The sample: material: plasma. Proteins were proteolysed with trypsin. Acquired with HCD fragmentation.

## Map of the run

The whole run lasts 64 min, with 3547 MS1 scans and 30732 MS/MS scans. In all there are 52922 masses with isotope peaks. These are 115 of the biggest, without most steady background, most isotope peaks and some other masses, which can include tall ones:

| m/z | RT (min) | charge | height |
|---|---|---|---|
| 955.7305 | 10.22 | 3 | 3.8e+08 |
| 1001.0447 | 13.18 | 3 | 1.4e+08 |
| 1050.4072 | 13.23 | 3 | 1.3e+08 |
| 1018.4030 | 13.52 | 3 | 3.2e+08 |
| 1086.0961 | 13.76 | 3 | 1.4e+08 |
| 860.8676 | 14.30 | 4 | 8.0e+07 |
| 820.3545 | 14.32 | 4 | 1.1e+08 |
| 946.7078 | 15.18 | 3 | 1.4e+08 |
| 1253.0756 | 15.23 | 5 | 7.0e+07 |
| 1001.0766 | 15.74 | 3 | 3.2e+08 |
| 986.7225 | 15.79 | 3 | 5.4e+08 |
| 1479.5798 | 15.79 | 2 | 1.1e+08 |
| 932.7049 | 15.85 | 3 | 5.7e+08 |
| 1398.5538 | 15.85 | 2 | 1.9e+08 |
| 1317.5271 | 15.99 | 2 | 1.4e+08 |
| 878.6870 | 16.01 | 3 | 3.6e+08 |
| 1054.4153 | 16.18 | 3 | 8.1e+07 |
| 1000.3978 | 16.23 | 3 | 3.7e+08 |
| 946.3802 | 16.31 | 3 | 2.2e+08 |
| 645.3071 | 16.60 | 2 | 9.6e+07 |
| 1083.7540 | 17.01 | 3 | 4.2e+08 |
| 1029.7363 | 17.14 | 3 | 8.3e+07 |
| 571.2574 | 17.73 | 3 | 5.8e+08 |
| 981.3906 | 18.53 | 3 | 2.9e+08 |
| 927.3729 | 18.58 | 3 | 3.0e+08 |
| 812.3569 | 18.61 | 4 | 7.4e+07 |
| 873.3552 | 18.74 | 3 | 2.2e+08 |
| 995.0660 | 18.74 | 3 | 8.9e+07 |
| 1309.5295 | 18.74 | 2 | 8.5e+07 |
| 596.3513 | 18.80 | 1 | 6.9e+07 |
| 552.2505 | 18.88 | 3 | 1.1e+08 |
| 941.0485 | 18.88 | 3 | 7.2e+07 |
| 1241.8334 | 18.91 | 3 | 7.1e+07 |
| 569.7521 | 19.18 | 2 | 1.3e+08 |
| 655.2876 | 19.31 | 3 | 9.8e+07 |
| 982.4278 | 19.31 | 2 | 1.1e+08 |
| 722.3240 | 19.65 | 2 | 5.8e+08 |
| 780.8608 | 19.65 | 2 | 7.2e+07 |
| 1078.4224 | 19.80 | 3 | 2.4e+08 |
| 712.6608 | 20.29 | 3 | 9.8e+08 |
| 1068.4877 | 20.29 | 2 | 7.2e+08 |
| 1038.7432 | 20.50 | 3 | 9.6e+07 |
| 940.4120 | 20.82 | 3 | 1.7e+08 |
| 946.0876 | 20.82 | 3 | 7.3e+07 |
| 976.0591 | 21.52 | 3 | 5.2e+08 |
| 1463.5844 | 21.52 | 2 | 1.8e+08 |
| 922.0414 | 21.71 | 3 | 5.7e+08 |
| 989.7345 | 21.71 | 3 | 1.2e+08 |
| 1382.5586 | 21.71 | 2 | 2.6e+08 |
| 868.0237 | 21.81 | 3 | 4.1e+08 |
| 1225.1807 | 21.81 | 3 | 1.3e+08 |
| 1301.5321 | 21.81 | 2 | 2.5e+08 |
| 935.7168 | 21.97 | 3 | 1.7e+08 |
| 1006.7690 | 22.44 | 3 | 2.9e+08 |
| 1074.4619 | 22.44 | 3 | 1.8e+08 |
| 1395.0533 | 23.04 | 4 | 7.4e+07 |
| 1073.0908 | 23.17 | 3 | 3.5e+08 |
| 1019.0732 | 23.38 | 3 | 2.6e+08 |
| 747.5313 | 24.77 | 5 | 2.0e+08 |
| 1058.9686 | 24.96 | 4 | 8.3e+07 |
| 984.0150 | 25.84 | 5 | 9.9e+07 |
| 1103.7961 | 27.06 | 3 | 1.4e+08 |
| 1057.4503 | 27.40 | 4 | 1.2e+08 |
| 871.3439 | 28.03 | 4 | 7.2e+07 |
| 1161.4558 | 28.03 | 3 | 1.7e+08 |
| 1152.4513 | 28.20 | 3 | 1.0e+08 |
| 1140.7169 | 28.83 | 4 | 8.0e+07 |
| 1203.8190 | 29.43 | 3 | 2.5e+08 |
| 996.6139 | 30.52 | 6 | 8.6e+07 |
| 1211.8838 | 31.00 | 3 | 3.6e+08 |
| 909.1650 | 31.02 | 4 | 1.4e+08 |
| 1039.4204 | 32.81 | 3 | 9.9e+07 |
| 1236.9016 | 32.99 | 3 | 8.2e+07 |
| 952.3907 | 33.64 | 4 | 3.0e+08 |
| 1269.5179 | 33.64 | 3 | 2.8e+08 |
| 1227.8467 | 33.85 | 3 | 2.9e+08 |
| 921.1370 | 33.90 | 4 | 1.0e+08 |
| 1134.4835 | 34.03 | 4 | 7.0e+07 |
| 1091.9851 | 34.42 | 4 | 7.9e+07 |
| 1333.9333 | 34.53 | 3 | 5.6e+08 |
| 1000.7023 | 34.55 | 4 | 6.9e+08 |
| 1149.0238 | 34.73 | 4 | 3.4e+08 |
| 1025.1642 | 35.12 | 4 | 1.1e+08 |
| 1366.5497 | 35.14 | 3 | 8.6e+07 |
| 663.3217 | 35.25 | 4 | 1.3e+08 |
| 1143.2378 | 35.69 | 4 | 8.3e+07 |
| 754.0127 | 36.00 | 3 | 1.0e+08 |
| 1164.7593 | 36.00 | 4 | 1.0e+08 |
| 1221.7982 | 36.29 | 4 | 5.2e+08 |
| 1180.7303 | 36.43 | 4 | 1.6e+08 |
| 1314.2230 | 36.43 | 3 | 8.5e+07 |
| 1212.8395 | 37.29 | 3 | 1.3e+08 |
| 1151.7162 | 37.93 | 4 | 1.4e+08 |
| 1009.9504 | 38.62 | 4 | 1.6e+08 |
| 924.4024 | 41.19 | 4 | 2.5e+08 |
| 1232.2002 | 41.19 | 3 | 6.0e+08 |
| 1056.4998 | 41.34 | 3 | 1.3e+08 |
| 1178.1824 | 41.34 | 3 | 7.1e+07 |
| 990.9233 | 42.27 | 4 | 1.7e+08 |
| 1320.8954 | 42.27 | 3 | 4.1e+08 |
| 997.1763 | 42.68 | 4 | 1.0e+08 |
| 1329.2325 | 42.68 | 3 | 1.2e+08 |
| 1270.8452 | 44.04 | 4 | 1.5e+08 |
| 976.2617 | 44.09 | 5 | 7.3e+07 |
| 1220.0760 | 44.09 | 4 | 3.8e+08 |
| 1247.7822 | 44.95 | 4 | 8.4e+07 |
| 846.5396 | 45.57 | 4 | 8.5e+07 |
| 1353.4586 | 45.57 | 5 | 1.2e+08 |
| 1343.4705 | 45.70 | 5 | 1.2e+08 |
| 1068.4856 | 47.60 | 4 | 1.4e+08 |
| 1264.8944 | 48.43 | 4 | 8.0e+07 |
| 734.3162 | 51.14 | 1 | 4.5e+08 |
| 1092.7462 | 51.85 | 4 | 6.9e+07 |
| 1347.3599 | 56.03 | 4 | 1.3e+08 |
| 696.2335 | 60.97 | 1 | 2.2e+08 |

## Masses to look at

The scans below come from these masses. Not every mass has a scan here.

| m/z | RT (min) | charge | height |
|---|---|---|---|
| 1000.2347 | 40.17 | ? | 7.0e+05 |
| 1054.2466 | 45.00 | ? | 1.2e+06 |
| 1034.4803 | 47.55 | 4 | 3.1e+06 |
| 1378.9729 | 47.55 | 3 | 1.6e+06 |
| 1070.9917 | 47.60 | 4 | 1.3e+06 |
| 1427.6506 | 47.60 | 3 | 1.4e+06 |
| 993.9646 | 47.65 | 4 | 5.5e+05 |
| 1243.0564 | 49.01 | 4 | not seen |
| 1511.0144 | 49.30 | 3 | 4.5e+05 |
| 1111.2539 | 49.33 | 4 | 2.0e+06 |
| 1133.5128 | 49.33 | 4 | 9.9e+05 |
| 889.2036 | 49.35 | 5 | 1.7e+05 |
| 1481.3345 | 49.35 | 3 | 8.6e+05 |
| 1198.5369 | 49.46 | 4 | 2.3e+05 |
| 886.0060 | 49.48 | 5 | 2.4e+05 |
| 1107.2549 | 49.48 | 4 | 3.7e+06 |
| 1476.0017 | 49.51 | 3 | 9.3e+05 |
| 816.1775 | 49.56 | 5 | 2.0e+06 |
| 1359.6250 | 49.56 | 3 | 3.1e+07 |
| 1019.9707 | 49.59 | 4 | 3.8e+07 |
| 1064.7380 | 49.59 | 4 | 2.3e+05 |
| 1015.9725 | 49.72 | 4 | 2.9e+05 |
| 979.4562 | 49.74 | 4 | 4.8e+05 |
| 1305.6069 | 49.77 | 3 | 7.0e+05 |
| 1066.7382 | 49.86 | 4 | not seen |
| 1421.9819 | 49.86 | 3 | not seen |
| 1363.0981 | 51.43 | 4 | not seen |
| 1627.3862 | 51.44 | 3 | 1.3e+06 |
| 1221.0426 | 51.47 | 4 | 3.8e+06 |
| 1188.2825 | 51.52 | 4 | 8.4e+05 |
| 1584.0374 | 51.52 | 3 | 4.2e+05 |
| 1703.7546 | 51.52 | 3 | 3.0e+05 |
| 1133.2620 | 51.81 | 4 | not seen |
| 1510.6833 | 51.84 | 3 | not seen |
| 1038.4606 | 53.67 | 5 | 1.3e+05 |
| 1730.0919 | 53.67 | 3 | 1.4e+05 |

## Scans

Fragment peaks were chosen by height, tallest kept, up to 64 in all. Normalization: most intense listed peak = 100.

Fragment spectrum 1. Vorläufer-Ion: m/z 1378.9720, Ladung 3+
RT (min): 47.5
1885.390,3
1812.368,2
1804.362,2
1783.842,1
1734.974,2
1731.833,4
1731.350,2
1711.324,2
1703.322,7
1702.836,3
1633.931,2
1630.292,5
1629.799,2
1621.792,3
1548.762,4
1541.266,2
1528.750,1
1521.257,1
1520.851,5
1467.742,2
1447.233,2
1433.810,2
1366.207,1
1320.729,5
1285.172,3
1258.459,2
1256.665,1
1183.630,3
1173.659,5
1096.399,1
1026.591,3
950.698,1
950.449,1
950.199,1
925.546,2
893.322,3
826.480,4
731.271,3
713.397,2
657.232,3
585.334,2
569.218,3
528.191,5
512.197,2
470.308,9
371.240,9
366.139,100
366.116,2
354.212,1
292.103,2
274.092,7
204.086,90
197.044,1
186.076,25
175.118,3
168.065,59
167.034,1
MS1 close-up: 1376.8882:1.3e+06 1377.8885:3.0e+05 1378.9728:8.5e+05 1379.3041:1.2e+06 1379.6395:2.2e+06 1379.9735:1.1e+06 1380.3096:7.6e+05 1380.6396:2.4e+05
Explained peaks: 168.07 (HexNAc-2H2O oxonium) | 175.12 (y1) | 186.08 (HexNAc-H2O oxonium) | 204.09 (HexNAc oxonium) | 354.21 (y3-NH3) | 366.14 (HexHexNAc oxonium) | 371.24 (y3) | 470.31 (y4) | 512.20 (HexHexNAcFuc oxonium) | 528.19 (Hex2HexNAc oxonium) | 585.33 (y5) | 713.40 (y6) | 826.48 (y7) | 925.55 (y8) | 1026.59 (y9) | 1173.66 (y10) | 1183.63 (Y1²⁺) | 1256.67 (Y1+Fuc²⁺) | 1285.17 (Y2²⁺) | 1320.73 (y11) | 1366.21 (Y3²⁺) | 1433.81 (y12) | 1447.23 (Y4²⁺) | 1520.85 (y13) | 1633.93 (y14) | 1734.97 (y15)
Match: VSNQTLSLFFTVLQDVPVR with an N-glycan of about 1972 Da, composition not settled
Estimated confidence: fairly confident

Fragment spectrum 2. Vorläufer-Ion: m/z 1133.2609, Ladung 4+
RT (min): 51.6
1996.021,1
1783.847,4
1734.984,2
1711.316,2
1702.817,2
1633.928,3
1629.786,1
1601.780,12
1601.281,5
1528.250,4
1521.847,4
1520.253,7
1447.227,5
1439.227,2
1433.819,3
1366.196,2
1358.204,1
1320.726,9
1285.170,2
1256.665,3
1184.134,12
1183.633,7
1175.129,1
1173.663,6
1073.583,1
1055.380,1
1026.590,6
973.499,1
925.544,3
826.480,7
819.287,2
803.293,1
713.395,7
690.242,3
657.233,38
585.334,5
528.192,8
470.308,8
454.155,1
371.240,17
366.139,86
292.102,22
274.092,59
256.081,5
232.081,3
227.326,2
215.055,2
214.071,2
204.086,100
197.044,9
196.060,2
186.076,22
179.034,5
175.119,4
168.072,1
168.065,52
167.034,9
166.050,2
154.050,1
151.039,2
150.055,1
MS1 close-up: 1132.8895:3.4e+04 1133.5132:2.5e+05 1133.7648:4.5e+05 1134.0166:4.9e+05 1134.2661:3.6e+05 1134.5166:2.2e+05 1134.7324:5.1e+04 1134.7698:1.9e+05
Explained peaks: 168.07 (HexNAc-2H2O oxonium) | 175.12 (y1) | 186.08 (HexNAc-H2O oxonium) | 204.09 (HexNAc oxonium) | 274.09 (NeuAc-H2O oxonium) | 292.10 (NeuAc oxonium) | 366.14 (HexHexNAc oxonium) | 371.24 (y3) | 470.31 (y4) | 528.19 (Hex2HexNAc oxonium) | 585.33 (y5) | 657.23 (HexHexNAcNeuAc oxonium) | 713.40 (y6) | 826.48 (y7) | 925.54 (y8) | 973.50 (b9-NH3) | 1026.59 (y9) | 1173.66 (y10) | 1183.63 (Y1²⁺) | 1184.13 (Y1²⁺ 13C) | 1285.17 (Y2²⁺) | 1320.73 (y11) | 1366.20 (Y3²⁺) | 1433.82 (y12) | 1447.23 (Y4²⁺) | 1528.25 (Y5²⁺) | 1633.93 (y14) | 1734.98 (y15)
Match: VSNQTLSLFFTVLQDVPVR plus an N-glycan near 2367 Da; its composition is open
Estimated confidence: fairly confident

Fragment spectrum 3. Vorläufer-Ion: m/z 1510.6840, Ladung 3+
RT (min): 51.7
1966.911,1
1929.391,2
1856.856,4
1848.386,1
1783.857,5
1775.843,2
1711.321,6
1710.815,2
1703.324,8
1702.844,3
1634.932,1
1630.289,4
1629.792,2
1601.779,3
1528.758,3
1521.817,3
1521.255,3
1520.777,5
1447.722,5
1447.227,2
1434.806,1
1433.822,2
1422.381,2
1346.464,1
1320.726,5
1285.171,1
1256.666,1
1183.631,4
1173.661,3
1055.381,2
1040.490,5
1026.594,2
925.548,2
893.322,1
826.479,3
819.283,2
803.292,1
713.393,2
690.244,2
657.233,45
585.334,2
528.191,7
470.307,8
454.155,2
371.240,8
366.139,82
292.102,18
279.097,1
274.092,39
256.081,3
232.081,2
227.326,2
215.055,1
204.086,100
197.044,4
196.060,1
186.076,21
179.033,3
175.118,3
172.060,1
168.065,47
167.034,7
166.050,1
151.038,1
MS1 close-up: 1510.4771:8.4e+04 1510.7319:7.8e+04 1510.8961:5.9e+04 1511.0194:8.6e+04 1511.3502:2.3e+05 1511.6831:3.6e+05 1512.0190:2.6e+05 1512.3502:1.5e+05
Explained peaks: 168.07 (HexNAc-2H2O oxonium) | 175.12 (y1) | 186.08 (HexNAc-H2O oxonium) | 204.09 (HexNAc oxonium) | 274.09 (NeuAc-H2O oxonium) | 292.10 (NeuAc oxonium) | 366.14 (HexHexNAc oxonium) | 371.24 (y3) | 470.31 (y4) | 528.19 (Hex2HexNAc oxonium) | 585.33 (y5) | 657.23 (HexHexNAcNeuAc oxonium) | 713.39 (y6) | 826.48 (y7) | 925.55 (y8) | 1026.59 (y9) | 1173.66 (y10) | 1183.63 (Y1²⁺) | 1285.17 (Y2²⁺) | 1320.73 (y11) | 1433.82 (y12) | 1447.23 (Y4²⁺) | 1447.72 (Y4²⁺ 13C)
Match: VSNQTLSLFFTVLQDVPVR plus an N-glycan near 2367 Da; its composition is open
Estimated confidence: fairly confident

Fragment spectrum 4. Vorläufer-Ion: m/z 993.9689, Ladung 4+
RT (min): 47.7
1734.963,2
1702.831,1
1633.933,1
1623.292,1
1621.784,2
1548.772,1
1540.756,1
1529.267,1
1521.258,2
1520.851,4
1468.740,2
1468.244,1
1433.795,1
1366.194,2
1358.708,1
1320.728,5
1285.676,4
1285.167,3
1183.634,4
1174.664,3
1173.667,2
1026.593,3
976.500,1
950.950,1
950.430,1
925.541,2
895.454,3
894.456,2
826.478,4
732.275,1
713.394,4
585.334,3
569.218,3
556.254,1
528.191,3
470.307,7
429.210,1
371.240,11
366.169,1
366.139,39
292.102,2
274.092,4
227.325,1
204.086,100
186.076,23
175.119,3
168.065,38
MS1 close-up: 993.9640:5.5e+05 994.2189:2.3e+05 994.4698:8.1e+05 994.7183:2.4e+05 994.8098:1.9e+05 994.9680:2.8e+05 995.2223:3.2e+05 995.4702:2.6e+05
Explained peaks: 168.07 (HexNAc-2H2O oxonium) | 175.12 (y1) | 186.08 (HexNAc-H2O oxonium) | 204.09 (HexNAc oxonium) | 366.14 (HexHexNAc oxonium) | 371.24 (y3) | 429.21 (b4) | 470.31 (y4) | 528.19 (Hex2HexNAc oxonium) | 585.33 (y5) | 713.39 (y6) | 826.48 (y7) | 925.54 (y8) | 1026.59 (y9) | 1173.67 (y10) | 1183.63 (Y1²⁺) | 1285.17 (Y2²⁺) | 1285.68 (Y2²⁺ 13C) | 1320.73 (y11) | 1366.19 (Y3²⁺) | 1520.85 (y13) | 1633.93 (y14) | 1734.96 (y15)
Match: VSNQTLSLFFTVLQDVPVR carrying about 1810 Da of N-glycan of unsettled composition
Estimated confidence: fairly confident

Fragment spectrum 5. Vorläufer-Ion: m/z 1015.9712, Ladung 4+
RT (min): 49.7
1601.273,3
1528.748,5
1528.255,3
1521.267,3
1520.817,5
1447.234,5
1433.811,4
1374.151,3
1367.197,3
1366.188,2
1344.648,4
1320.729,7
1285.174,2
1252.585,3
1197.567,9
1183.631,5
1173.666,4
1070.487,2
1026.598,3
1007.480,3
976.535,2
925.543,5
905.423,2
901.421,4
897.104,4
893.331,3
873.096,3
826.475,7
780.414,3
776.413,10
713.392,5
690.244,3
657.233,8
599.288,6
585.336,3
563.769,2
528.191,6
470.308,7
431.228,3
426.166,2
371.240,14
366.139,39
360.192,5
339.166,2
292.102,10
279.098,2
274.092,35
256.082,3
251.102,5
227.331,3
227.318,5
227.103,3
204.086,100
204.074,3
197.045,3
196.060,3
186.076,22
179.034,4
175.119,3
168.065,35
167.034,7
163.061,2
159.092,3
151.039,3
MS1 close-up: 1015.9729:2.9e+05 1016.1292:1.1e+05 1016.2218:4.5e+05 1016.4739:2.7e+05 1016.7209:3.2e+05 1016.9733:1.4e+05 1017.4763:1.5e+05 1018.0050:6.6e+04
Explained peaks: 168.07 (HexNAc-2H2O oxonium) | 175.12 (y1) | 186.08 (HexNAc-H2O oxonium) | 204.09 (HexNAc oxonium) | 274.09 (NeuAc-H2O oxonium) | 292.10 (NeuAc oxonium) | 366.14 (HexHexNAc oxonium) | 371.24 (y3) | 470.31 (y4) | 528.19 (Hex2HexNAc oxonium) | 585.34 (y5) | 657.23 (HexHexNAcNeuAc oxonium) | 713.39 (y6) | 826.48 (y7) | 925.54 (y8) | 1026.60 (y9) | 1173.67 (y10) | 1183.63 (Y1²⁺) | 1285.17 (Y2²⁺) | 1320.73 (y11) | 1366.19 (Y3²⁺) | 1433.81 (y12) | 1447.23 (Y4²⁺) | 1528.26 (Y5²⁺) | 1528.75 (Y5²⁺ 13C)
Match: VSNQTLSLFFTVLQDVPVR, glycosylated (about 1898 Da of glycan, composition uncertain)
Estimated confidence: fairly confident

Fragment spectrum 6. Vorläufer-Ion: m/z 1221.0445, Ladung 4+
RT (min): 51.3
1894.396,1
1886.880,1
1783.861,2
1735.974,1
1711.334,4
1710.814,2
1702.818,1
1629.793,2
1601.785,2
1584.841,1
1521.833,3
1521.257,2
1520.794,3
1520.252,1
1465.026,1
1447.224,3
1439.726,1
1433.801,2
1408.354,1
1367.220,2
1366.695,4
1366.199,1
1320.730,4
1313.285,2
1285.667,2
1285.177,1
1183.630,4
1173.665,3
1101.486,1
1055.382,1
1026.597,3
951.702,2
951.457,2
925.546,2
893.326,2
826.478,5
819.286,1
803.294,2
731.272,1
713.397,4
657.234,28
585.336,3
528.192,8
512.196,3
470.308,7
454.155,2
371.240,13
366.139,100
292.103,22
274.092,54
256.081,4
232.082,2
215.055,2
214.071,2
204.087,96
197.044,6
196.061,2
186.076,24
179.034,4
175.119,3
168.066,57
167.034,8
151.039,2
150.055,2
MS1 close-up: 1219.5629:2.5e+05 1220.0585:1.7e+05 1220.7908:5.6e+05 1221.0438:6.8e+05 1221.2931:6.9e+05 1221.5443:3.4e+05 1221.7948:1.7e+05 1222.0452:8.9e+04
Explained peaks: 168.07 (HexNAc-2H2O oxonium) | 175.12 (y1) | 186.08 (HexNAc-H2O oxonium) | 204.09 (HexNAc oxonium) | 274.09 (NeuAc-H2O oxonium) | 292.10 (NeuAc oxonium) | 366.14 (HexHexNAc oxonium) | 371.24 (y3) | 470.31 (y4) | 512.20 (HexHexNAcFuc oxonium) | 528.19 (Hex2HexNAc oxonium) | 585.34 (y5) | 657.23 (HexHexNAcNeuAc oxonium) | 713.40 (y6) | 826.48 (y7) | 925.55 (y8) | 1026.60 (y9) | 1173.67 (y10) | 1183.63 (Y1²⁺) | 1285.18 (Y2²⁺) | 1320.73 (y11) | 1366.20 (Y3²⁺) | 1366.70 (Y3²⁺ 13C) | 1447.22 (Y4²⁺)
Match: VSN(HexNAc5Hex6Fuc1NeuAc2)QTLSLFFTVLQDVPVR at M+2
Estimated confidence: fairly confident

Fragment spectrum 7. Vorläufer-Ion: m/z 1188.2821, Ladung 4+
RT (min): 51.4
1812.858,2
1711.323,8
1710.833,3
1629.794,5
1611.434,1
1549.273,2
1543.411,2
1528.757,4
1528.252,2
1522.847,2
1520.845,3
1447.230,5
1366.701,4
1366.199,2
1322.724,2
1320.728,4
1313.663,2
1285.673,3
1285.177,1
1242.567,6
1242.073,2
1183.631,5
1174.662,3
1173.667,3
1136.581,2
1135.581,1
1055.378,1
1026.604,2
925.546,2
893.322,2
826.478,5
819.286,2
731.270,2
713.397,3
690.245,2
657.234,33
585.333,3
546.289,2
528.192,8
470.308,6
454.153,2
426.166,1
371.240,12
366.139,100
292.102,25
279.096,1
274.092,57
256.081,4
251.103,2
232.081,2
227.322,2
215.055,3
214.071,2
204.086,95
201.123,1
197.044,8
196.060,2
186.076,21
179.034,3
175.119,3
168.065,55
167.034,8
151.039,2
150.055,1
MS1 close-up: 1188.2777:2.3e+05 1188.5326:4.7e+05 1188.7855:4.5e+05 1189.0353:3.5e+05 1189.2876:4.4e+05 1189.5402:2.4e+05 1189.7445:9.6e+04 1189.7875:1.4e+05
Explained peaks: 168.07 (HexNAc-2H2O oxonium) | 175.12 (y1) | 186.08 (HexNAc-H2O oxonium) | 201.12 (internal LS) | 204.09 (HexNAc oxonium) | 274.09 (NeuAc-H2O oxonium) | 292.10 (NeuAc oxonium) | 366.14 (HexHexNAc oxonium) | 371.24 (y3) | 470.31 (y4) | 528.19 (Hex2HexNAc oxonium) | 585.33 (y5) | 657.23 (HexHexNAcNeuAc oxonium) | 713.40 (y6) | 826.48 (y7) | 925.55 (y8) | 1026.60 (y9) | 1173.67 (y10) | 1174.66 (y10 13C) | 1183.63 (Y1²⁺) | 1285.18 (Y2²⁺) | 1285.67 (Y2²⁺ 13C) | 1320.73 (y11) | 1366.20 (Y3²⁺) | 1366.70 (Y3²⁺ 13C) | 1447.23 (Y4²⁺) | 1520.85 (y13) | 1528.25 (Y5²⁺) | 1528.76 (Y5²⁺ 13C)
Match: VSNQTLSLFFTVLQDVPVR carrying about 2587 Da of N-glycan of unsettled composition
Estimated confidence: fairly confident

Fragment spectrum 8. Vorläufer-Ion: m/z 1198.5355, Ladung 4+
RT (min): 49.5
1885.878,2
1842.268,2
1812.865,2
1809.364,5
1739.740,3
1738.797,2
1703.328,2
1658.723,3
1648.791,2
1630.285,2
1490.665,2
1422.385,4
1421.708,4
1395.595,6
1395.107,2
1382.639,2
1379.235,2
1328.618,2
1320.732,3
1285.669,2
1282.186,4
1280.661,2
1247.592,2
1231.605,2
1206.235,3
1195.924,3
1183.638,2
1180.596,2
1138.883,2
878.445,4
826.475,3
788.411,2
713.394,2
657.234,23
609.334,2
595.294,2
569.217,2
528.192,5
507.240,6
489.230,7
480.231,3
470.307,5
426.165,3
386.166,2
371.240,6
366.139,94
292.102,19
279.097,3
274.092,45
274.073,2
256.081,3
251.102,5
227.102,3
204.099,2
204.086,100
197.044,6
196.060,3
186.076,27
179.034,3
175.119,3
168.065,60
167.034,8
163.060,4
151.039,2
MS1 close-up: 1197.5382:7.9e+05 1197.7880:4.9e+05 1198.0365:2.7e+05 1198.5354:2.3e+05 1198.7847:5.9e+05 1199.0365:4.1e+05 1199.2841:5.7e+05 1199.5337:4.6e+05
Explained peaks: no assignments
Match: none found

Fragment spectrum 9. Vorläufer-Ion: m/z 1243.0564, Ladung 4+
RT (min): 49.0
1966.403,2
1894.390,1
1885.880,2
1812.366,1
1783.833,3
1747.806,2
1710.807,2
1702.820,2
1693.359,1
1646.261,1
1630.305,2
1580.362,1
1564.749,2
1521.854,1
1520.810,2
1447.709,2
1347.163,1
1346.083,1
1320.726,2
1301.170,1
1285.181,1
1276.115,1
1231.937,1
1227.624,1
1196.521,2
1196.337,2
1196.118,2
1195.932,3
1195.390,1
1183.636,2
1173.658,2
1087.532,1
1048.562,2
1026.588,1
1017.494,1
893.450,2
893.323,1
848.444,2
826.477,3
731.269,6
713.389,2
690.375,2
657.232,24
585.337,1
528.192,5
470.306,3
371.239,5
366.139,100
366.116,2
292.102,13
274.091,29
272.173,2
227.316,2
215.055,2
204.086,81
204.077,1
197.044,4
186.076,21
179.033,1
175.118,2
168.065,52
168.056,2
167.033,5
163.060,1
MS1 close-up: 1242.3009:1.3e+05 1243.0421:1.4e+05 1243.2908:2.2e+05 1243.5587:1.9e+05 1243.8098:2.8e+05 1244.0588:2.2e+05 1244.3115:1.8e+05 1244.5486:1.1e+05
Explained peaks: 168.07 (HexNAc-2H2O oxonium) | 175.12 (y1) | 186.08 (HexNAc-H2O oxonium) | 204.09 (HexNAc oxonium) | 274.09 (NeuAc-H2O oxonium) | 292.10 (NeuAc oxonium) | 366.14 (HexHexNAc oxonium) | 371.24 (y3) | 470.31 (y4) | 528.19 (Hex2HexNAc oxonium) | 585.34 (y5) | 657.23 (HexHexNAcNeuAc oxonium) | 713.39 (y6) | 826.48 (y7) | 1026.59 (y9) | 1173.66 (y10) | 1183.64 (Y1²⁺) | 1285.18 (Y2²⁺) | 1320.73 (y11)
Match: VSN(HexNAc6Hex8NeuAc1)QTLSLFFTVLQDVPVR
Estimated confidence: fairly confident

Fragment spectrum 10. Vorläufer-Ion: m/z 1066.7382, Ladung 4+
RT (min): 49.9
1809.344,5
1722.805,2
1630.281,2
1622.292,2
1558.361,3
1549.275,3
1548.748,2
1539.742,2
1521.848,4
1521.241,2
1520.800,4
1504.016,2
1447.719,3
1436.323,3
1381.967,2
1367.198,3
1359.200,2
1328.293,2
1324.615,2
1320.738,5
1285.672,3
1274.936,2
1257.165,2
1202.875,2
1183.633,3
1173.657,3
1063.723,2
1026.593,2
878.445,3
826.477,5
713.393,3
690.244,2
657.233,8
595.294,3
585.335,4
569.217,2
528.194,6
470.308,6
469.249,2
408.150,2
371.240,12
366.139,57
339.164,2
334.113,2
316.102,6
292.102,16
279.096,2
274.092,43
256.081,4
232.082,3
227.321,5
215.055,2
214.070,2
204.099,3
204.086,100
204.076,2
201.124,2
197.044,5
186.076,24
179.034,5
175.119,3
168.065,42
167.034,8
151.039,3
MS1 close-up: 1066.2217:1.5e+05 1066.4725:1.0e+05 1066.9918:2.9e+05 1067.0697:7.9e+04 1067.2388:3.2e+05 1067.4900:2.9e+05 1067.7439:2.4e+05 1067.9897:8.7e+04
Explained peaks: no assignments
Match: no reliable match

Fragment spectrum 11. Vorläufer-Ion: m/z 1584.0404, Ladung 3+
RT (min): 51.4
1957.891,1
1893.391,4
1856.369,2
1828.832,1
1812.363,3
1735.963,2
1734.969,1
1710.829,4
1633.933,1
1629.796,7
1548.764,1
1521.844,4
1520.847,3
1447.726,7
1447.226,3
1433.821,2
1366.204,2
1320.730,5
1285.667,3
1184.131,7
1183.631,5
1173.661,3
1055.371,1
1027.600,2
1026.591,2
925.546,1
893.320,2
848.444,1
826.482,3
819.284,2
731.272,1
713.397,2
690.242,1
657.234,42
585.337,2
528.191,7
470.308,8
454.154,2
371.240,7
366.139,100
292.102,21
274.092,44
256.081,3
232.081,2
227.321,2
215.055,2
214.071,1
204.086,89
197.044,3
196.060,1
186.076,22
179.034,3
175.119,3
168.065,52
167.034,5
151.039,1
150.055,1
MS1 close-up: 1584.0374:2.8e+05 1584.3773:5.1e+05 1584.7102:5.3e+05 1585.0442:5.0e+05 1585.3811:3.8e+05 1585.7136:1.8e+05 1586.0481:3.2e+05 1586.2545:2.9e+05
Explained peaks: 168.07 (HexNAc-2H2O oxonium) | 175.12 (y1) | 186.08 (HexNAc-H2O oxonium) | 204.09 (HexNAc oxonium) | 274.09 (NeuAc-H2O oxonium) | 292.10 (NeuAc oxonium) | 366.14 (HexHexNAc oxonium) | 371.24 (y3) | 470.31 (y4) | 528.19 (Hex2HexNAc oxonium) | 585.34 (y5) | 657.23 (HexHexNAcNeuAc oxonium) | 713.40 (y6) | 826.48 (y7) | 925.55 (y8) | 1026.59 (y9) | 1027.60 (y9 13C) | 1173.66 (y10) | 1183.63 (Y1²⁺) | 1184.13 (Y1²⁺ 13C) | 1320.73 (y11) | 1366.20 (Y3²⁺) | 1433.82 (y12) | 1447.23 (Y4²⁺) | 1447.73 (Y4²⁺ 13C) | 1520.85 (y13) | 1521.84 (y13 13C) | 1633.93 (y14) | 1734.97 (y15) | 1735.96 (y15 13C)
Match: VSNQTLSLFFTVLQDVPVR carrying about 2587 Da of N-glycan of unsettled composition
Estimated confidence: fairly confident

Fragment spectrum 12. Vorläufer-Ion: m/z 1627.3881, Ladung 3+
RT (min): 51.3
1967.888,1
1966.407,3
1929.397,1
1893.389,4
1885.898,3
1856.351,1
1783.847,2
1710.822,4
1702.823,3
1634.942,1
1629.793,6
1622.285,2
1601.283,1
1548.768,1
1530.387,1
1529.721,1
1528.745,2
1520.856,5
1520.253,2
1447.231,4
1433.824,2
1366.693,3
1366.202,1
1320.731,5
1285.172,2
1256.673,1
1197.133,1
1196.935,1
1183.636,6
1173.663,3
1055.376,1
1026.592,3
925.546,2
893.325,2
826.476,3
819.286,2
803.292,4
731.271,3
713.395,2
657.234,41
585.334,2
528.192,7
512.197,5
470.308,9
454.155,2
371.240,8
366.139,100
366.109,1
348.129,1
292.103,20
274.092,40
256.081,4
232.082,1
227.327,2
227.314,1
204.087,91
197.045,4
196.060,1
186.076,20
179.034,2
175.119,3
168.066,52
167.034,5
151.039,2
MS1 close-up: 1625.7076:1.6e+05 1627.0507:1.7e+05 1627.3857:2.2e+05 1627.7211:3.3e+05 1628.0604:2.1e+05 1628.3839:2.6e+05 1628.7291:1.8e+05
Explained peaks: 168.07 (HexNAc-2H2O oxonium) | 175.12 (y1) | 186.08 (HexNAc-H2O oxonium) | 204.09 (HexNAc oxonium) | 274.09 (NeuAc-H2O oxonium) | 292.10 (NeuAc oxonium) | 366.14 (HexHexNAc oxonium) | 371.24 (y3) | 470.31 (y4) | 512.20 (HexHexNAcFuc oxonium) | 528.19 (Hex2HexNAc oxonium) | 585.33 (y5) | 657.23 (HexHexNAcNeuAc oxonium) | 713.40 (y6) | 826.48 (y7) | 925.55 (y8) | 1026.59 (y9) | 1173.66 (y10) | 1183.64 (Y1²⁺) | 1256.67 (Y1+Fuc²⁺) | 1285.17 (Y2²⁺) | 1320.73 (y11) | 1366.20 (Y3²⁺) | 1366.69 (Y3²⁺ 13C) | 1433.82 (y12) | 1447.23 (Y4²⁺) | 1520.86 (y13)
Match: VSN(HexNAc5Hex6Fuc1NeuAc2)QTLSLFFTVLQDVPVR at M+1
Estimated confidence: fairly confident

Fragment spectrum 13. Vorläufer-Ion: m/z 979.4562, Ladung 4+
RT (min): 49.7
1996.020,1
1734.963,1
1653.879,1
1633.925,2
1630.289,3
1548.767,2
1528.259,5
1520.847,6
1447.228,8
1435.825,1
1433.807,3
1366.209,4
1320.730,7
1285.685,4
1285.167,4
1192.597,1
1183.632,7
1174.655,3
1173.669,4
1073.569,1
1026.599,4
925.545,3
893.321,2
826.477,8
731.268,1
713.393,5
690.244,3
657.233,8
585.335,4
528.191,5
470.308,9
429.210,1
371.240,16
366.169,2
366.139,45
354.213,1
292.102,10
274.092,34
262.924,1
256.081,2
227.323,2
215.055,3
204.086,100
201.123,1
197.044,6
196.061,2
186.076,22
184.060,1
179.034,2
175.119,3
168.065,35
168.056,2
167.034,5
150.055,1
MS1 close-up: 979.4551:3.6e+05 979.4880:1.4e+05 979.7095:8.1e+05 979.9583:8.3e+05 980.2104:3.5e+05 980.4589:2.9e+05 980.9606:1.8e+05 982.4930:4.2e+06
Explained peaks: 168.07 (HexNAc-2H2O oxonium) | 175.12 (y1) | 186.08 (HexNAc-H2O oxonium) | 201.12 (internal LS) | 204.09 (HexNAc oxonium) | 274.09 (NeuAc-H2O oxonium) | 292.10 (NeuAc oxonium) | 354.21 (y3-NH3) | 366.14 (HexHexNAc oxonium) | 371.24 (y3) | 429.21 (b4) | 470.31 (y4) | 528.19 (Hex2HexNAc oxonium) | 585.34 (y5) | 657.23 (HexHexNAcNeuAc oxonium) | 713.39 (y6) | 826.48 (y7) | 925.55 (y8) | 1026.60 (y9) | 1173.67 (y10) | 1183.63 (Y1²⁺) | 1285.17 (Y2²⁺) | 1320.73 (y11) | 1366.21 (Y3²⁺) | 1433.81 (y12) | 1447.23 (Y4²⁺) | 1520.85 (y13) | 1528.26 (Y5²⁺) | 1633.93 (y14) | 1734.96 (y15)
Match: VSN(HexNAc4Hex4NeuAc1)QTLSLFFTVLQDVPVR
Estimated confidence: fairly confident

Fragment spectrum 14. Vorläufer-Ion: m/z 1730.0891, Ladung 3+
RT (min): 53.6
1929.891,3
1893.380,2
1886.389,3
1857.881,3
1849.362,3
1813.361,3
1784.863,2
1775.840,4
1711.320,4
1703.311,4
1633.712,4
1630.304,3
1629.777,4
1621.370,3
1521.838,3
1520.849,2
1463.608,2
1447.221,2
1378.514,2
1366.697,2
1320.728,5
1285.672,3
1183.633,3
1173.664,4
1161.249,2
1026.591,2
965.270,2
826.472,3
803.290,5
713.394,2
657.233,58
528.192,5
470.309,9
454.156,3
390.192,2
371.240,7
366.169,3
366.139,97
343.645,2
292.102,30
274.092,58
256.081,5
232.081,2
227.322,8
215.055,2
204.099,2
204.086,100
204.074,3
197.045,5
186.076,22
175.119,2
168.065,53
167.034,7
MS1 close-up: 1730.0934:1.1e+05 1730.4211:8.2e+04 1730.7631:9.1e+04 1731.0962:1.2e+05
Explained peaks: 168.07 (HexNAc-2H2O oxonium) | 175.12 (y1) | 186.08 (HexNAc-H2O oxonium) | 204.09 (HexNAc oxonium) | 274.09 (NeuAc-H2O oxonium) | 292.10 (NeuAc oxonium) | 366.14 (HexHexNAc oxonium) | 371.24 (y3) | 470.31 (y4) | 528.19 (Hex2HexNAc oxonium) | 657.23 (HexHexNAcNeuAc oxonium) | 713.39 (y6) | 826.47 (y7) | 1026.59 (y9) | 1173.66 (y10) | 1183.63 (Y1²⁺) | 1320.73 (y11) | 1447.22 (Y4²⁺) | 1520.85 (y13)
Match: VSN(HexNAc5Hex7NeuAc3)QTLSLFFTVLQDVPVR at M+2
Estimated confidence: fairly confident

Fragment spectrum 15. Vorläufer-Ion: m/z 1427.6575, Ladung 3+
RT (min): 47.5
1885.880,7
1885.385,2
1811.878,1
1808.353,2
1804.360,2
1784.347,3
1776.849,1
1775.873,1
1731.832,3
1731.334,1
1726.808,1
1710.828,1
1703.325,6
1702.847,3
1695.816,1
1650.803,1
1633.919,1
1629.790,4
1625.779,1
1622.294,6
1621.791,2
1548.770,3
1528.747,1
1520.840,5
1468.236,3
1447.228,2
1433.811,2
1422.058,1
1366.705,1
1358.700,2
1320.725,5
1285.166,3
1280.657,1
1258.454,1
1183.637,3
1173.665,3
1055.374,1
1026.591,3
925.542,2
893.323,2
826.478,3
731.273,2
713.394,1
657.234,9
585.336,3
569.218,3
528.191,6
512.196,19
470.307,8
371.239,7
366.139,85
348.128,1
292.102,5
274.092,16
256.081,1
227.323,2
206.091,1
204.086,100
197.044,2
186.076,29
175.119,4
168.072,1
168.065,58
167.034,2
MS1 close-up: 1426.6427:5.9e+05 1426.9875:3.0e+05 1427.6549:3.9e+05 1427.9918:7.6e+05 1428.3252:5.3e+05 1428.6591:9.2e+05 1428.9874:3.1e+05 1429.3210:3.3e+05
Explained peaks: 168.07 (HexNAc-2H2O oxonium) | 175.12 (y1) | 186.08 (HexNAc-H2O oxonium) | 204.09 (HexNAc oxonium) | 366.14 (HexHexNAc oxonium) | 371.24 (y3) | 470.31 (y4) | 512.20 (HexHexNAcFuc oxonium) | 528.19 (Hex2HexNAc oxonium) | 585.34 (y5) | 713.39 (y6) | 826.48 (y7) | 925.54 (y8) | 1026.59 (y9) | 1173.67 (y10) | 1183.64 (Y1²⁺) | 1285.17 (Y2²⁺) | 1320.73 (y11) | 1433.81 (y12) | 1447.23 (Y4²⁺) | 1520.84 (y13) | 1633.92 (y14)
Match: VSNQTLSLFFTVLQDVPVR plus an N-glycan near 2118 Da; its composition is open
Estimated confidence: fairly confident

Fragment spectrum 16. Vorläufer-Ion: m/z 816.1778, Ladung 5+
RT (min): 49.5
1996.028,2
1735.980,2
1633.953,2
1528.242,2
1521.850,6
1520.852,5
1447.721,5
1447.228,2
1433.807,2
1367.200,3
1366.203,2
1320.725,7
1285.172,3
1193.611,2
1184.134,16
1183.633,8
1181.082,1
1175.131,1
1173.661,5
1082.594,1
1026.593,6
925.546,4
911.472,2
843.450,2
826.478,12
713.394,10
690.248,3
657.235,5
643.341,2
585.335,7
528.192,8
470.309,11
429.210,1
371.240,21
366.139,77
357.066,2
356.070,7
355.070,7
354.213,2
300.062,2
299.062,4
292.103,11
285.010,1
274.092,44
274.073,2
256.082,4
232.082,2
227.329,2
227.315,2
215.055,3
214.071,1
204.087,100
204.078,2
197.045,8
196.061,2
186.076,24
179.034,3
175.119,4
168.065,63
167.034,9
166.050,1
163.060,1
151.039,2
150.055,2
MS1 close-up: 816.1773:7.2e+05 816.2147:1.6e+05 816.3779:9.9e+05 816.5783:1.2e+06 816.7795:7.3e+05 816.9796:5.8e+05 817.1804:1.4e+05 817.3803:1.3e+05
Explained peaks: 168.07 (HexNAc-2H2O oxonium) | 175.12 (y1) | 186.08 (HexNAc-H2O oxonium) | 204.09 (HexNAc oxonium) | 274.09 (NeuAc-H2O oxonium) | 292.10 (NeuAc oxonium) | 354.21 (y3-NH3) | 366.14 (HexHexNAc oxonium) | 371.24 (y3) | 429.21 (b4) | 470.31 (y4) | 528.19 (Hex2HexNAc oxonium) | 585.34 (y5) | 643.34 (b6) | 657.24 (HexHexNAcNeuAc oxonium) | 713.39 (y6) | 826.48 (y7) | 843.45 (b8) | 925.55 (y8) | 1026.59 (y9) | 1173.66 (y10) | 1183.63 (Y1²⁺) | 1184.13 (Y1²⁺ 13C) | 1285.17 (Y2²⁺) | 1320.73 (y11) | 1366.20 (Y3²⁺) | 1433.81 (y12) | 1447.23 (Y4²⁺) | 1447.72 (Y4²⁺ 13C) | 1520.85 (y13) | 1521.85 (y13 13C) | 1528.24 (Y5²⁺)
Match: VSN(HexNAc4Hex5NeuAc1)QTLSLFFTVLQDVPVR
Estimated confidence: fairly confident

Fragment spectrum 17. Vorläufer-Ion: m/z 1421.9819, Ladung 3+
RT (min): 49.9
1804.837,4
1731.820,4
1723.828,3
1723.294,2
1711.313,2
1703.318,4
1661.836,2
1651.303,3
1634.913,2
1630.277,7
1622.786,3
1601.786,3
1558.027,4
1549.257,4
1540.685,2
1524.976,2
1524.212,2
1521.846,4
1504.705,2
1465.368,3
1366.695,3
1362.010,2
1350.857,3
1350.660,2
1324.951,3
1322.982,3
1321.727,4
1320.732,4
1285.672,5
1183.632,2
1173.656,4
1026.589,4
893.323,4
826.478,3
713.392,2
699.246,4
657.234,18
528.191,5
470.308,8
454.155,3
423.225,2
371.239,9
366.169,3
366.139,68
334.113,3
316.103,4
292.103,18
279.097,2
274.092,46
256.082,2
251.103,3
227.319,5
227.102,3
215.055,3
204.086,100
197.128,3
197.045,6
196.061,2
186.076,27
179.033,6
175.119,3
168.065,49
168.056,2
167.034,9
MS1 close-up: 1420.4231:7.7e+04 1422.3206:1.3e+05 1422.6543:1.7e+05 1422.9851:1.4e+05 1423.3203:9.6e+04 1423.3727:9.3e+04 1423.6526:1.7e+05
Explained peaks: no assignments
Match: none found

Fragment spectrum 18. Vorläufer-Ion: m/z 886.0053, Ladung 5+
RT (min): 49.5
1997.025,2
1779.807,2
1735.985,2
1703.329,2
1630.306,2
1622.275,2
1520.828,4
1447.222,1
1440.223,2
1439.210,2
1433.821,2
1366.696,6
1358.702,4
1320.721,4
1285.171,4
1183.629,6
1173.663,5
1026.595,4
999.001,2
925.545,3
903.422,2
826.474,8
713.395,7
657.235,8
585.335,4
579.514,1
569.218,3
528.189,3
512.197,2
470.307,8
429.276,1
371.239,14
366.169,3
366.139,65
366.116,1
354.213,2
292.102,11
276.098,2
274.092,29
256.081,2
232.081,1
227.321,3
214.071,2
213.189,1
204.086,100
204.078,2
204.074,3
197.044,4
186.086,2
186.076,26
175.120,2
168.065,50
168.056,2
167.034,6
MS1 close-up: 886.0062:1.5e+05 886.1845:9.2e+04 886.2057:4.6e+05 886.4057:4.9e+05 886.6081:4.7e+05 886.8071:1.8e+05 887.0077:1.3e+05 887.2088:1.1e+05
Explained peaks: 168.07 (HexNAc-2H2O oxonium) | 175.12 (y1) | 186.08 (HexNAc-H2O oxonium) | 204.09 (HexNAc oxonium) | 274.09 (NeuAc-H2O oxonium) | 292.10 (NeuAc oxonium) | 354.21 (y3-NH3) | 366.14 (HexHexNAc oxonium) | 371.24 (y3) | 470.31 (y4) | 512.20 (HexHexNAcFuc oxonium) | 528.19 (Hex2HexNAc oxonium) | 585.34 (y5) | 657.24 (HexHexNAcNeuAc oxonium) | 713.40 (y6) | 826.47 (y7) | 925.55 (y8) | 1026.60 (y9) | 1173.66 (y10) | 1183.63 (Y1²⁺) | 1285.17 (Y2²⁺) | 1320.72 (y11) | 1433.82 (y12) | 1447.22 (Y4²⁺) | 1520.83 (y13)
Match: VSN(HexNAc5Hex5Fuc1NeuAc1)QTLSLFFTVLQDVPVR
Estimated confidence: fairly confident

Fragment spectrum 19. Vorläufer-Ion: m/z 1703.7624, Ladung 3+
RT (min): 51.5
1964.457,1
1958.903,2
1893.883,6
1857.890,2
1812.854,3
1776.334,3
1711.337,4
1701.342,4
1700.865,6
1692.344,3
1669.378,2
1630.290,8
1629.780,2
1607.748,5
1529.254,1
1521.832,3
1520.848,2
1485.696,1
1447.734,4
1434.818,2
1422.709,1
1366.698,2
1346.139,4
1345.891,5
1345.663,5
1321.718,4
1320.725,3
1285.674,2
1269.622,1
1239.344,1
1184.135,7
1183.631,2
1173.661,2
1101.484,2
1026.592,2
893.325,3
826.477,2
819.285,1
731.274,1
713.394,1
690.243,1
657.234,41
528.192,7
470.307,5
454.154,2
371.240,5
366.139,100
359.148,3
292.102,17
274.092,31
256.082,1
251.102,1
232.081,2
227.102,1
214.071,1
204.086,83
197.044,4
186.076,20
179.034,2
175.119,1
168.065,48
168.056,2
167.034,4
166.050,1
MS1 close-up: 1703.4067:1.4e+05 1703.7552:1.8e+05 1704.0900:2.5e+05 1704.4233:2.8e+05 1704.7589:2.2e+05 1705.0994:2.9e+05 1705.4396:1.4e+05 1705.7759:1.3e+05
Explained peaks: no assignments
Match: unassigned

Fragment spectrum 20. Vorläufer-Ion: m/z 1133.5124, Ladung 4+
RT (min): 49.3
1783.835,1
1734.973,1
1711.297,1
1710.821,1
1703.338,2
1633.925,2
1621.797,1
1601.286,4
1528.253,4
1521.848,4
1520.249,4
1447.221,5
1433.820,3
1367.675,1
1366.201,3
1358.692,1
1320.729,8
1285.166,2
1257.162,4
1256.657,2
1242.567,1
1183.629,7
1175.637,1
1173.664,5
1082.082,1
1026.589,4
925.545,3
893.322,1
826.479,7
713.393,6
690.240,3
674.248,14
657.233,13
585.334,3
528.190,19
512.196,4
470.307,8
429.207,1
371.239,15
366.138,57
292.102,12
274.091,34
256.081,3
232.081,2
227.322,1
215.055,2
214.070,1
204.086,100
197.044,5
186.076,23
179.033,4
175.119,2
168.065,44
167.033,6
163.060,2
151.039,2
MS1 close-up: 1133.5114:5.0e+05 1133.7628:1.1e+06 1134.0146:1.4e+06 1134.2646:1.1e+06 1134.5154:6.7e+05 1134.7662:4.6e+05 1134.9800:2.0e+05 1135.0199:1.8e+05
Explained peaks: 168.07 (HexNAc-2H2O oxonium) | 175.12 (y1) | 186.08 (HexNAc-H2O oxonium) | 204.09 (HexNAc oxonium) | 274.09 (NeuAc-H2O oxonium) | 292.10 (NeuAc oxonium) | 366.14 (HexHexNAc oxonium) | 371.24 (y3) | 429.21 (b4) | 470.31 (y4) | 512.20 (HexHexNAcFuc oxonium) | 528.19 (Hex2HexNAc oxonium) | 585.33 (y5) | 657.23 (HexHexNAcNeuAc oxonium) | 713.39 (y6) | 826.48 (y7) | 925.55 (y8) | 1026.59 (y9) | 1082.08 (Y0²⁺) | 1173.66 (y10) | 1183.63 (Y1²⁺) | 1256.66 (Y1+Fuc²⁺) | 1257.16 (Y1+Fuc²⁺ 13C) | 1285.17 (Y2²⁺) | 1320.73 (y11) | 1366.20 (Y3²⁺) | 1433.82 (y12) | 1447.22 (Y4²⁺) | 1528.25 (Y5²⁺) | 1633.93 (y14) | 1734.97 (y15)
Match: VSNQTLSLFFTVLQDVPVR carrying about 2368 Da of N-glycan of unsettled composition
Estimated confidence: fairly confident

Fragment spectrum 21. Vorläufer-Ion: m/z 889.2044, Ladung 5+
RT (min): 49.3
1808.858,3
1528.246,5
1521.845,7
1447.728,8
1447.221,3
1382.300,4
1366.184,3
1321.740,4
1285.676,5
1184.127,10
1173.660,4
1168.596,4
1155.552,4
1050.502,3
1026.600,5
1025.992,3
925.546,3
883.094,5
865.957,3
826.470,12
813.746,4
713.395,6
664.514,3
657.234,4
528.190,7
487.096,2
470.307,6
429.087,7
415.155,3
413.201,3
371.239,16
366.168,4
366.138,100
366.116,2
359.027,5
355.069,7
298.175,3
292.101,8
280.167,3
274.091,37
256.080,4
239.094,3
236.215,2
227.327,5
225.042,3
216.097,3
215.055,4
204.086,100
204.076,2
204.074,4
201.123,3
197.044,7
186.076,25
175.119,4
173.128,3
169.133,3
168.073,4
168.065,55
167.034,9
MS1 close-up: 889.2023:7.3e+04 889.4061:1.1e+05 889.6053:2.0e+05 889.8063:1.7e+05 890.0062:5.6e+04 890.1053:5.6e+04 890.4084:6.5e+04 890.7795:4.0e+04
Explained peaks: 168.07 (HexNAc-2H2O oxonium) | 173.13 (internal LS-CO) | 175.12 (y1) | 186.08 (HexNAc-H2O oxonium) | 201.12 (internal LS) | 204.09 (HexNAc oxonium) | 274.09 (NeuAc-H2O oxonium) | 292.10 (NeuAc oxonium) | 366.14 (HexHexNAc oxonium) | 371.24 (y3) | 470.31 (y4) | 528.19 (Hex2HexNAc oxonium) | 657.23 (HexHexNAcNeuAc oxonium) | 713.40 (y6) | 826.47 (y7) | 925.55 (y8) | 1026.60 (y9) | 1173.66 (y10) | 1366.18 (Y3²⁺) | 1447.22 (Y4²⁺) | 1447.73 (Y4²⁺ 13C) | 1528.25 (Y5²⁺)
Match: VSN(HexNAc5Hex6NeuAc1)QTLSLFFTVLQDVPVR
Estimated confidence: fairly confident

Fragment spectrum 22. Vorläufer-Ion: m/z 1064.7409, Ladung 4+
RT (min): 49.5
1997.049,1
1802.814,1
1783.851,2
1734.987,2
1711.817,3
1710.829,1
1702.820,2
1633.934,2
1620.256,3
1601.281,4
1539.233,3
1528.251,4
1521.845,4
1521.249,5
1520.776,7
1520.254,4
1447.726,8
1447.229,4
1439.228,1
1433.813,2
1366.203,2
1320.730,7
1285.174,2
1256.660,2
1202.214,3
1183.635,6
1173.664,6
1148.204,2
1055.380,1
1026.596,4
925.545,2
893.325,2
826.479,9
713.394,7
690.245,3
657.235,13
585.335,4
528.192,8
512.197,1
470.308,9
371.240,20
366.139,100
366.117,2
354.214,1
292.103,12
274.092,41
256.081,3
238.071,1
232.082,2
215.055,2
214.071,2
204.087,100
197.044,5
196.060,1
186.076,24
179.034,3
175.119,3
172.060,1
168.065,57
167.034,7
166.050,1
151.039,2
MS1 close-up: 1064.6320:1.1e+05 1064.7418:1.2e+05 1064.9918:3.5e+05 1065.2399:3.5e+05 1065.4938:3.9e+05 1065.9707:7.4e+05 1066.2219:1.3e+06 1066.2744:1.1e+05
Explained peaks: 168.07 (HexNAc-2H2O oxonium) | 175.12 (y1) | 186.08 (HexNAc-H2O oxonium) | 204.09 (HexNAc oxonium) | 354.21 (y3-NH3) | 366.14 (HexHexNAc oxonium) | 371.24 (y3) | 470.31 (y4) | 512.20 (HexHexNAcFuc oxonium) | 528.19 (Hex2HexNAc oxonium) | 585.34 (y5) | 713.39 (y6) | 826.48 (y7) | 925.55 (y8) | 1026.60 (y9) | 1173.66 (y10) | 1183.64 (Y1²⁺) | 1256.66 (Y1+Fuc²⁺) | 1285.17 (Y2²⁺) | 1320.73 (y11) | 1366.20 (Y3²⁺) | 1433.81 (y12) | 1447.23 (Y4²⁺) | 1447.73 (Y4²⁺ 13C) | 1528.25 (Y5²⁺) | 1633.93 (y14) | 1734.99 (y15)
Match: VSNQTLSLFFTVLQDVPVR with an N-glycan of about 2093 Da, composition not settled
Estimated confidence: fairly confident

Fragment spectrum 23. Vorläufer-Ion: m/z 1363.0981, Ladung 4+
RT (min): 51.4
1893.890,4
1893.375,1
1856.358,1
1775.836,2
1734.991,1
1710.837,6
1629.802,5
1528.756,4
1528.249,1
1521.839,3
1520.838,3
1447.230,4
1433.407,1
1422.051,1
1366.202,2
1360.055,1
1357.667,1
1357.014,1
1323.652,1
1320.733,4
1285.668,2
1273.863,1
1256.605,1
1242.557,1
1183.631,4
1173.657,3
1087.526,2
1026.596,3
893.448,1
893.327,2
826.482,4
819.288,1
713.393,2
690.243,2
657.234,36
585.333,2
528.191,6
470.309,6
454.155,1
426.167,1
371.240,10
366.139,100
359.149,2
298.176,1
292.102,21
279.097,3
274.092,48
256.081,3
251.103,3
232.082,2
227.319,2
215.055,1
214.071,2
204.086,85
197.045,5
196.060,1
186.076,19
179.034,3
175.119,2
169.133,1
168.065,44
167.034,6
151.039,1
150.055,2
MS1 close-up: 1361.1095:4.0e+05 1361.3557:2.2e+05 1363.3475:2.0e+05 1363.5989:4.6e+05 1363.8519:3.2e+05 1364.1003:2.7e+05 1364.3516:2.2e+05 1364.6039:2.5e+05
Explained peaks: 168.07 (HexNAc-2H2O oxonium) | 175.12 (y1) | 186.08 (HexNAc-H2O oxonium) | 204.09 (HexNAc oxonium) | 274.09 (NeuAc-H2O oxonium) | 292.10 (NeuAc oxonium) | 366.14 (HexHexNAc oxonium) | 371.24 (y3) | 470.31 (y4) | 528.19 (Hex2HexNAc oxonium) | 585.33 (y5) | 657.23 (HexHexNAcNeuAc oxonium) | 713.39 (y6) | 826.48 (y7) | 1026.60 (y9) | 1173.66 (y10) | 1183.63 (Y1²⁺) | 1320.73 (y11) | 1366.20 (Y3²⁺) | 1447.23 (Y4²⁺) | 1520.84 (y13) | 1521.84 (y13 13C) | 1528.25 (Y5²⁺) | 1528.76 (Y5²⁺ 13C) | 1734.99 (y15)
Match: VSNQTLSLFFTVLQDVPVR, glycosylated (about 3285 Da of glycan, composition uncertain), taking the precursor as the M+1 isotope peak
Estimated confidence: fairly confident

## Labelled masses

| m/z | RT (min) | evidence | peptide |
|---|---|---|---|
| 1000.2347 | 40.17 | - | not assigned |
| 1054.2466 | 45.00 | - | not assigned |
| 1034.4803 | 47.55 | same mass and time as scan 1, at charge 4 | VSNQTLSLFFTVLQDVPVR carrying about 1972 Da of N-glycan of unsettled composition |
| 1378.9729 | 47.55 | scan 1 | VSNQTLSLFFTVLQDVPVR carrying about 1972 Da of N-glycan of unsettled composition |
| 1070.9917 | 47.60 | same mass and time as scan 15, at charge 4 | VSNQTLSLFFTVLQDVPVR with an N-glycan of about 2118 Da, composition not settled |
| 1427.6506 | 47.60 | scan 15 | VSNQTLSLFFTVLQDVPVR carrying about 2118 Da of N-glycan of unsettled composition |
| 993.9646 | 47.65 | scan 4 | VSNQTLSLFFTVLQDVPVR with an N-glycan of about 1810 Da, composition not settled |
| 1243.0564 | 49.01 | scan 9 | VSN(HexNAc6Hex8NeuAc1)QTLSLFFTVLQDVPVR |
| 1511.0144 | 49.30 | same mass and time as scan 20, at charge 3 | VSNQTLSLFFTVLQDVPVR plus an N-glycan near 2368 Da; its composition is open |
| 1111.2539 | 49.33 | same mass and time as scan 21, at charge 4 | VSN(HexNAc5Hex6NeuAc1)QTLSLFFTVLQDVPVR |
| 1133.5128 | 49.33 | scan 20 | VSNQTLSLFFTVLQDVPVR, glycosylated (about 2368 Da of glycan, composition uncertain) |
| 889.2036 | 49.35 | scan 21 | VSN(HexNAc5Hex6NeuAc1)QTLSLFFTVLQDVPVR |
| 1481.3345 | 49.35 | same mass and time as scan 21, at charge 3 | VSN(HexNAc5Hex6NeuAc1)QTLSLFFTVLQDVPVR |
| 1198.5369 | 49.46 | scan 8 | not assigned |
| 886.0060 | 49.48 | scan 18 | VSN(HexNAc5Hex5Fuc1NeuAc1)QTLSLFFTVLQDVPVR |
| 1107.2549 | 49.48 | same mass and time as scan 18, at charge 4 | VSN(HexNAc5Hex5Fuc1NeuAc1)QTLSLFFTVLQDVPVR |
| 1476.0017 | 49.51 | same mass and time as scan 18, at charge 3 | VSN(HexNAc5Hex5Fuc1NeuAc1)QTLSLFFTVLQDVPVR |
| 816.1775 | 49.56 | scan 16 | VSN(HexNAc4Hex5NeuAc1)QTLSLFFTVLQDVPVR |
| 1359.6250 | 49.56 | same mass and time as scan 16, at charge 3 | VSN(HexNAc4Hex5NeuAc1)QTLSLFFTVLQDVPVR |
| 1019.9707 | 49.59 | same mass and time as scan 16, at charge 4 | VSN(HexNAc4Hex5NeuAc1)QTLSLFFTVLQDVPVR |
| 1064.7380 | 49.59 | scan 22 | VSNQTLSLFFTVLQDVPVR with an N-glycan of about 2093 Da, composition not settled |
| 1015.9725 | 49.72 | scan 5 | VSNQTLSLFFTVLQDVPVR carrying about 1898 Da of N-glycan of unsettled composition |
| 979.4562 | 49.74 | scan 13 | VSN(HexNAc4Hex4NeuAc1)QTLSLFFTVLQDVPVR |
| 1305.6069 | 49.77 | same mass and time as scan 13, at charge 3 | VSN(HexNAc4Hex4NeuAc1)QTLSLFFTVLQDVPVR |
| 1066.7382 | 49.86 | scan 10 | not assigned |
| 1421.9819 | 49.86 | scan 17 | not assigned |
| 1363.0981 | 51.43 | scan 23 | VSNQTLSLFFTVLQDVPVR carrying about 3285 Da of N-glycan of unsettled composition, taking the precursor as the M+1 isotope peak |
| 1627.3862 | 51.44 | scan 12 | VSN(HexNAc5Hex6Fuc1NeuAc2)QTLSLFFTVLQDVPVR at M+1 |
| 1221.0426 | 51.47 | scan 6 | VSN(HexNAc5Hex6Fuc1NeuAc2)QTLSLFFTVLQDVPVR at M+2 |
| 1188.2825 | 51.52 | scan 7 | VSNQTLSLFFTVLQDVPVR, glycosylated (about 2587 Da of glycan, composition uncertain) |
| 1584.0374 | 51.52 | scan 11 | VSNQTLSLFFTVLQDVPVR with an N-glycan of about 2587 Da, composition not settled |
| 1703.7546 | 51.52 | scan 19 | not assigned |
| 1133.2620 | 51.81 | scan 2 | VSNQTLSLFFTVLQDVPVR plus an N-glycan near 2367 Da; its composition is open |
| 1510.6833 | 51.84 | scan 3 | VSNQTLSLFFTVLQDVPVR, glycosylated (about 2367 Da of glycan, composition uncertain) |
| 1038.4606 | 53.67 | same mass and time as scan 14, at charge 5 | VSN(HexNAc5Hex7NeuAc3)QTLSLFFTVLQDVPVR at M+2 |
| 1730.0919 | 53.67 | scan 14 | VSN(HexNAc5Hex7NeuAc3)QTLSLFFTVLQDVPVR at M+2 |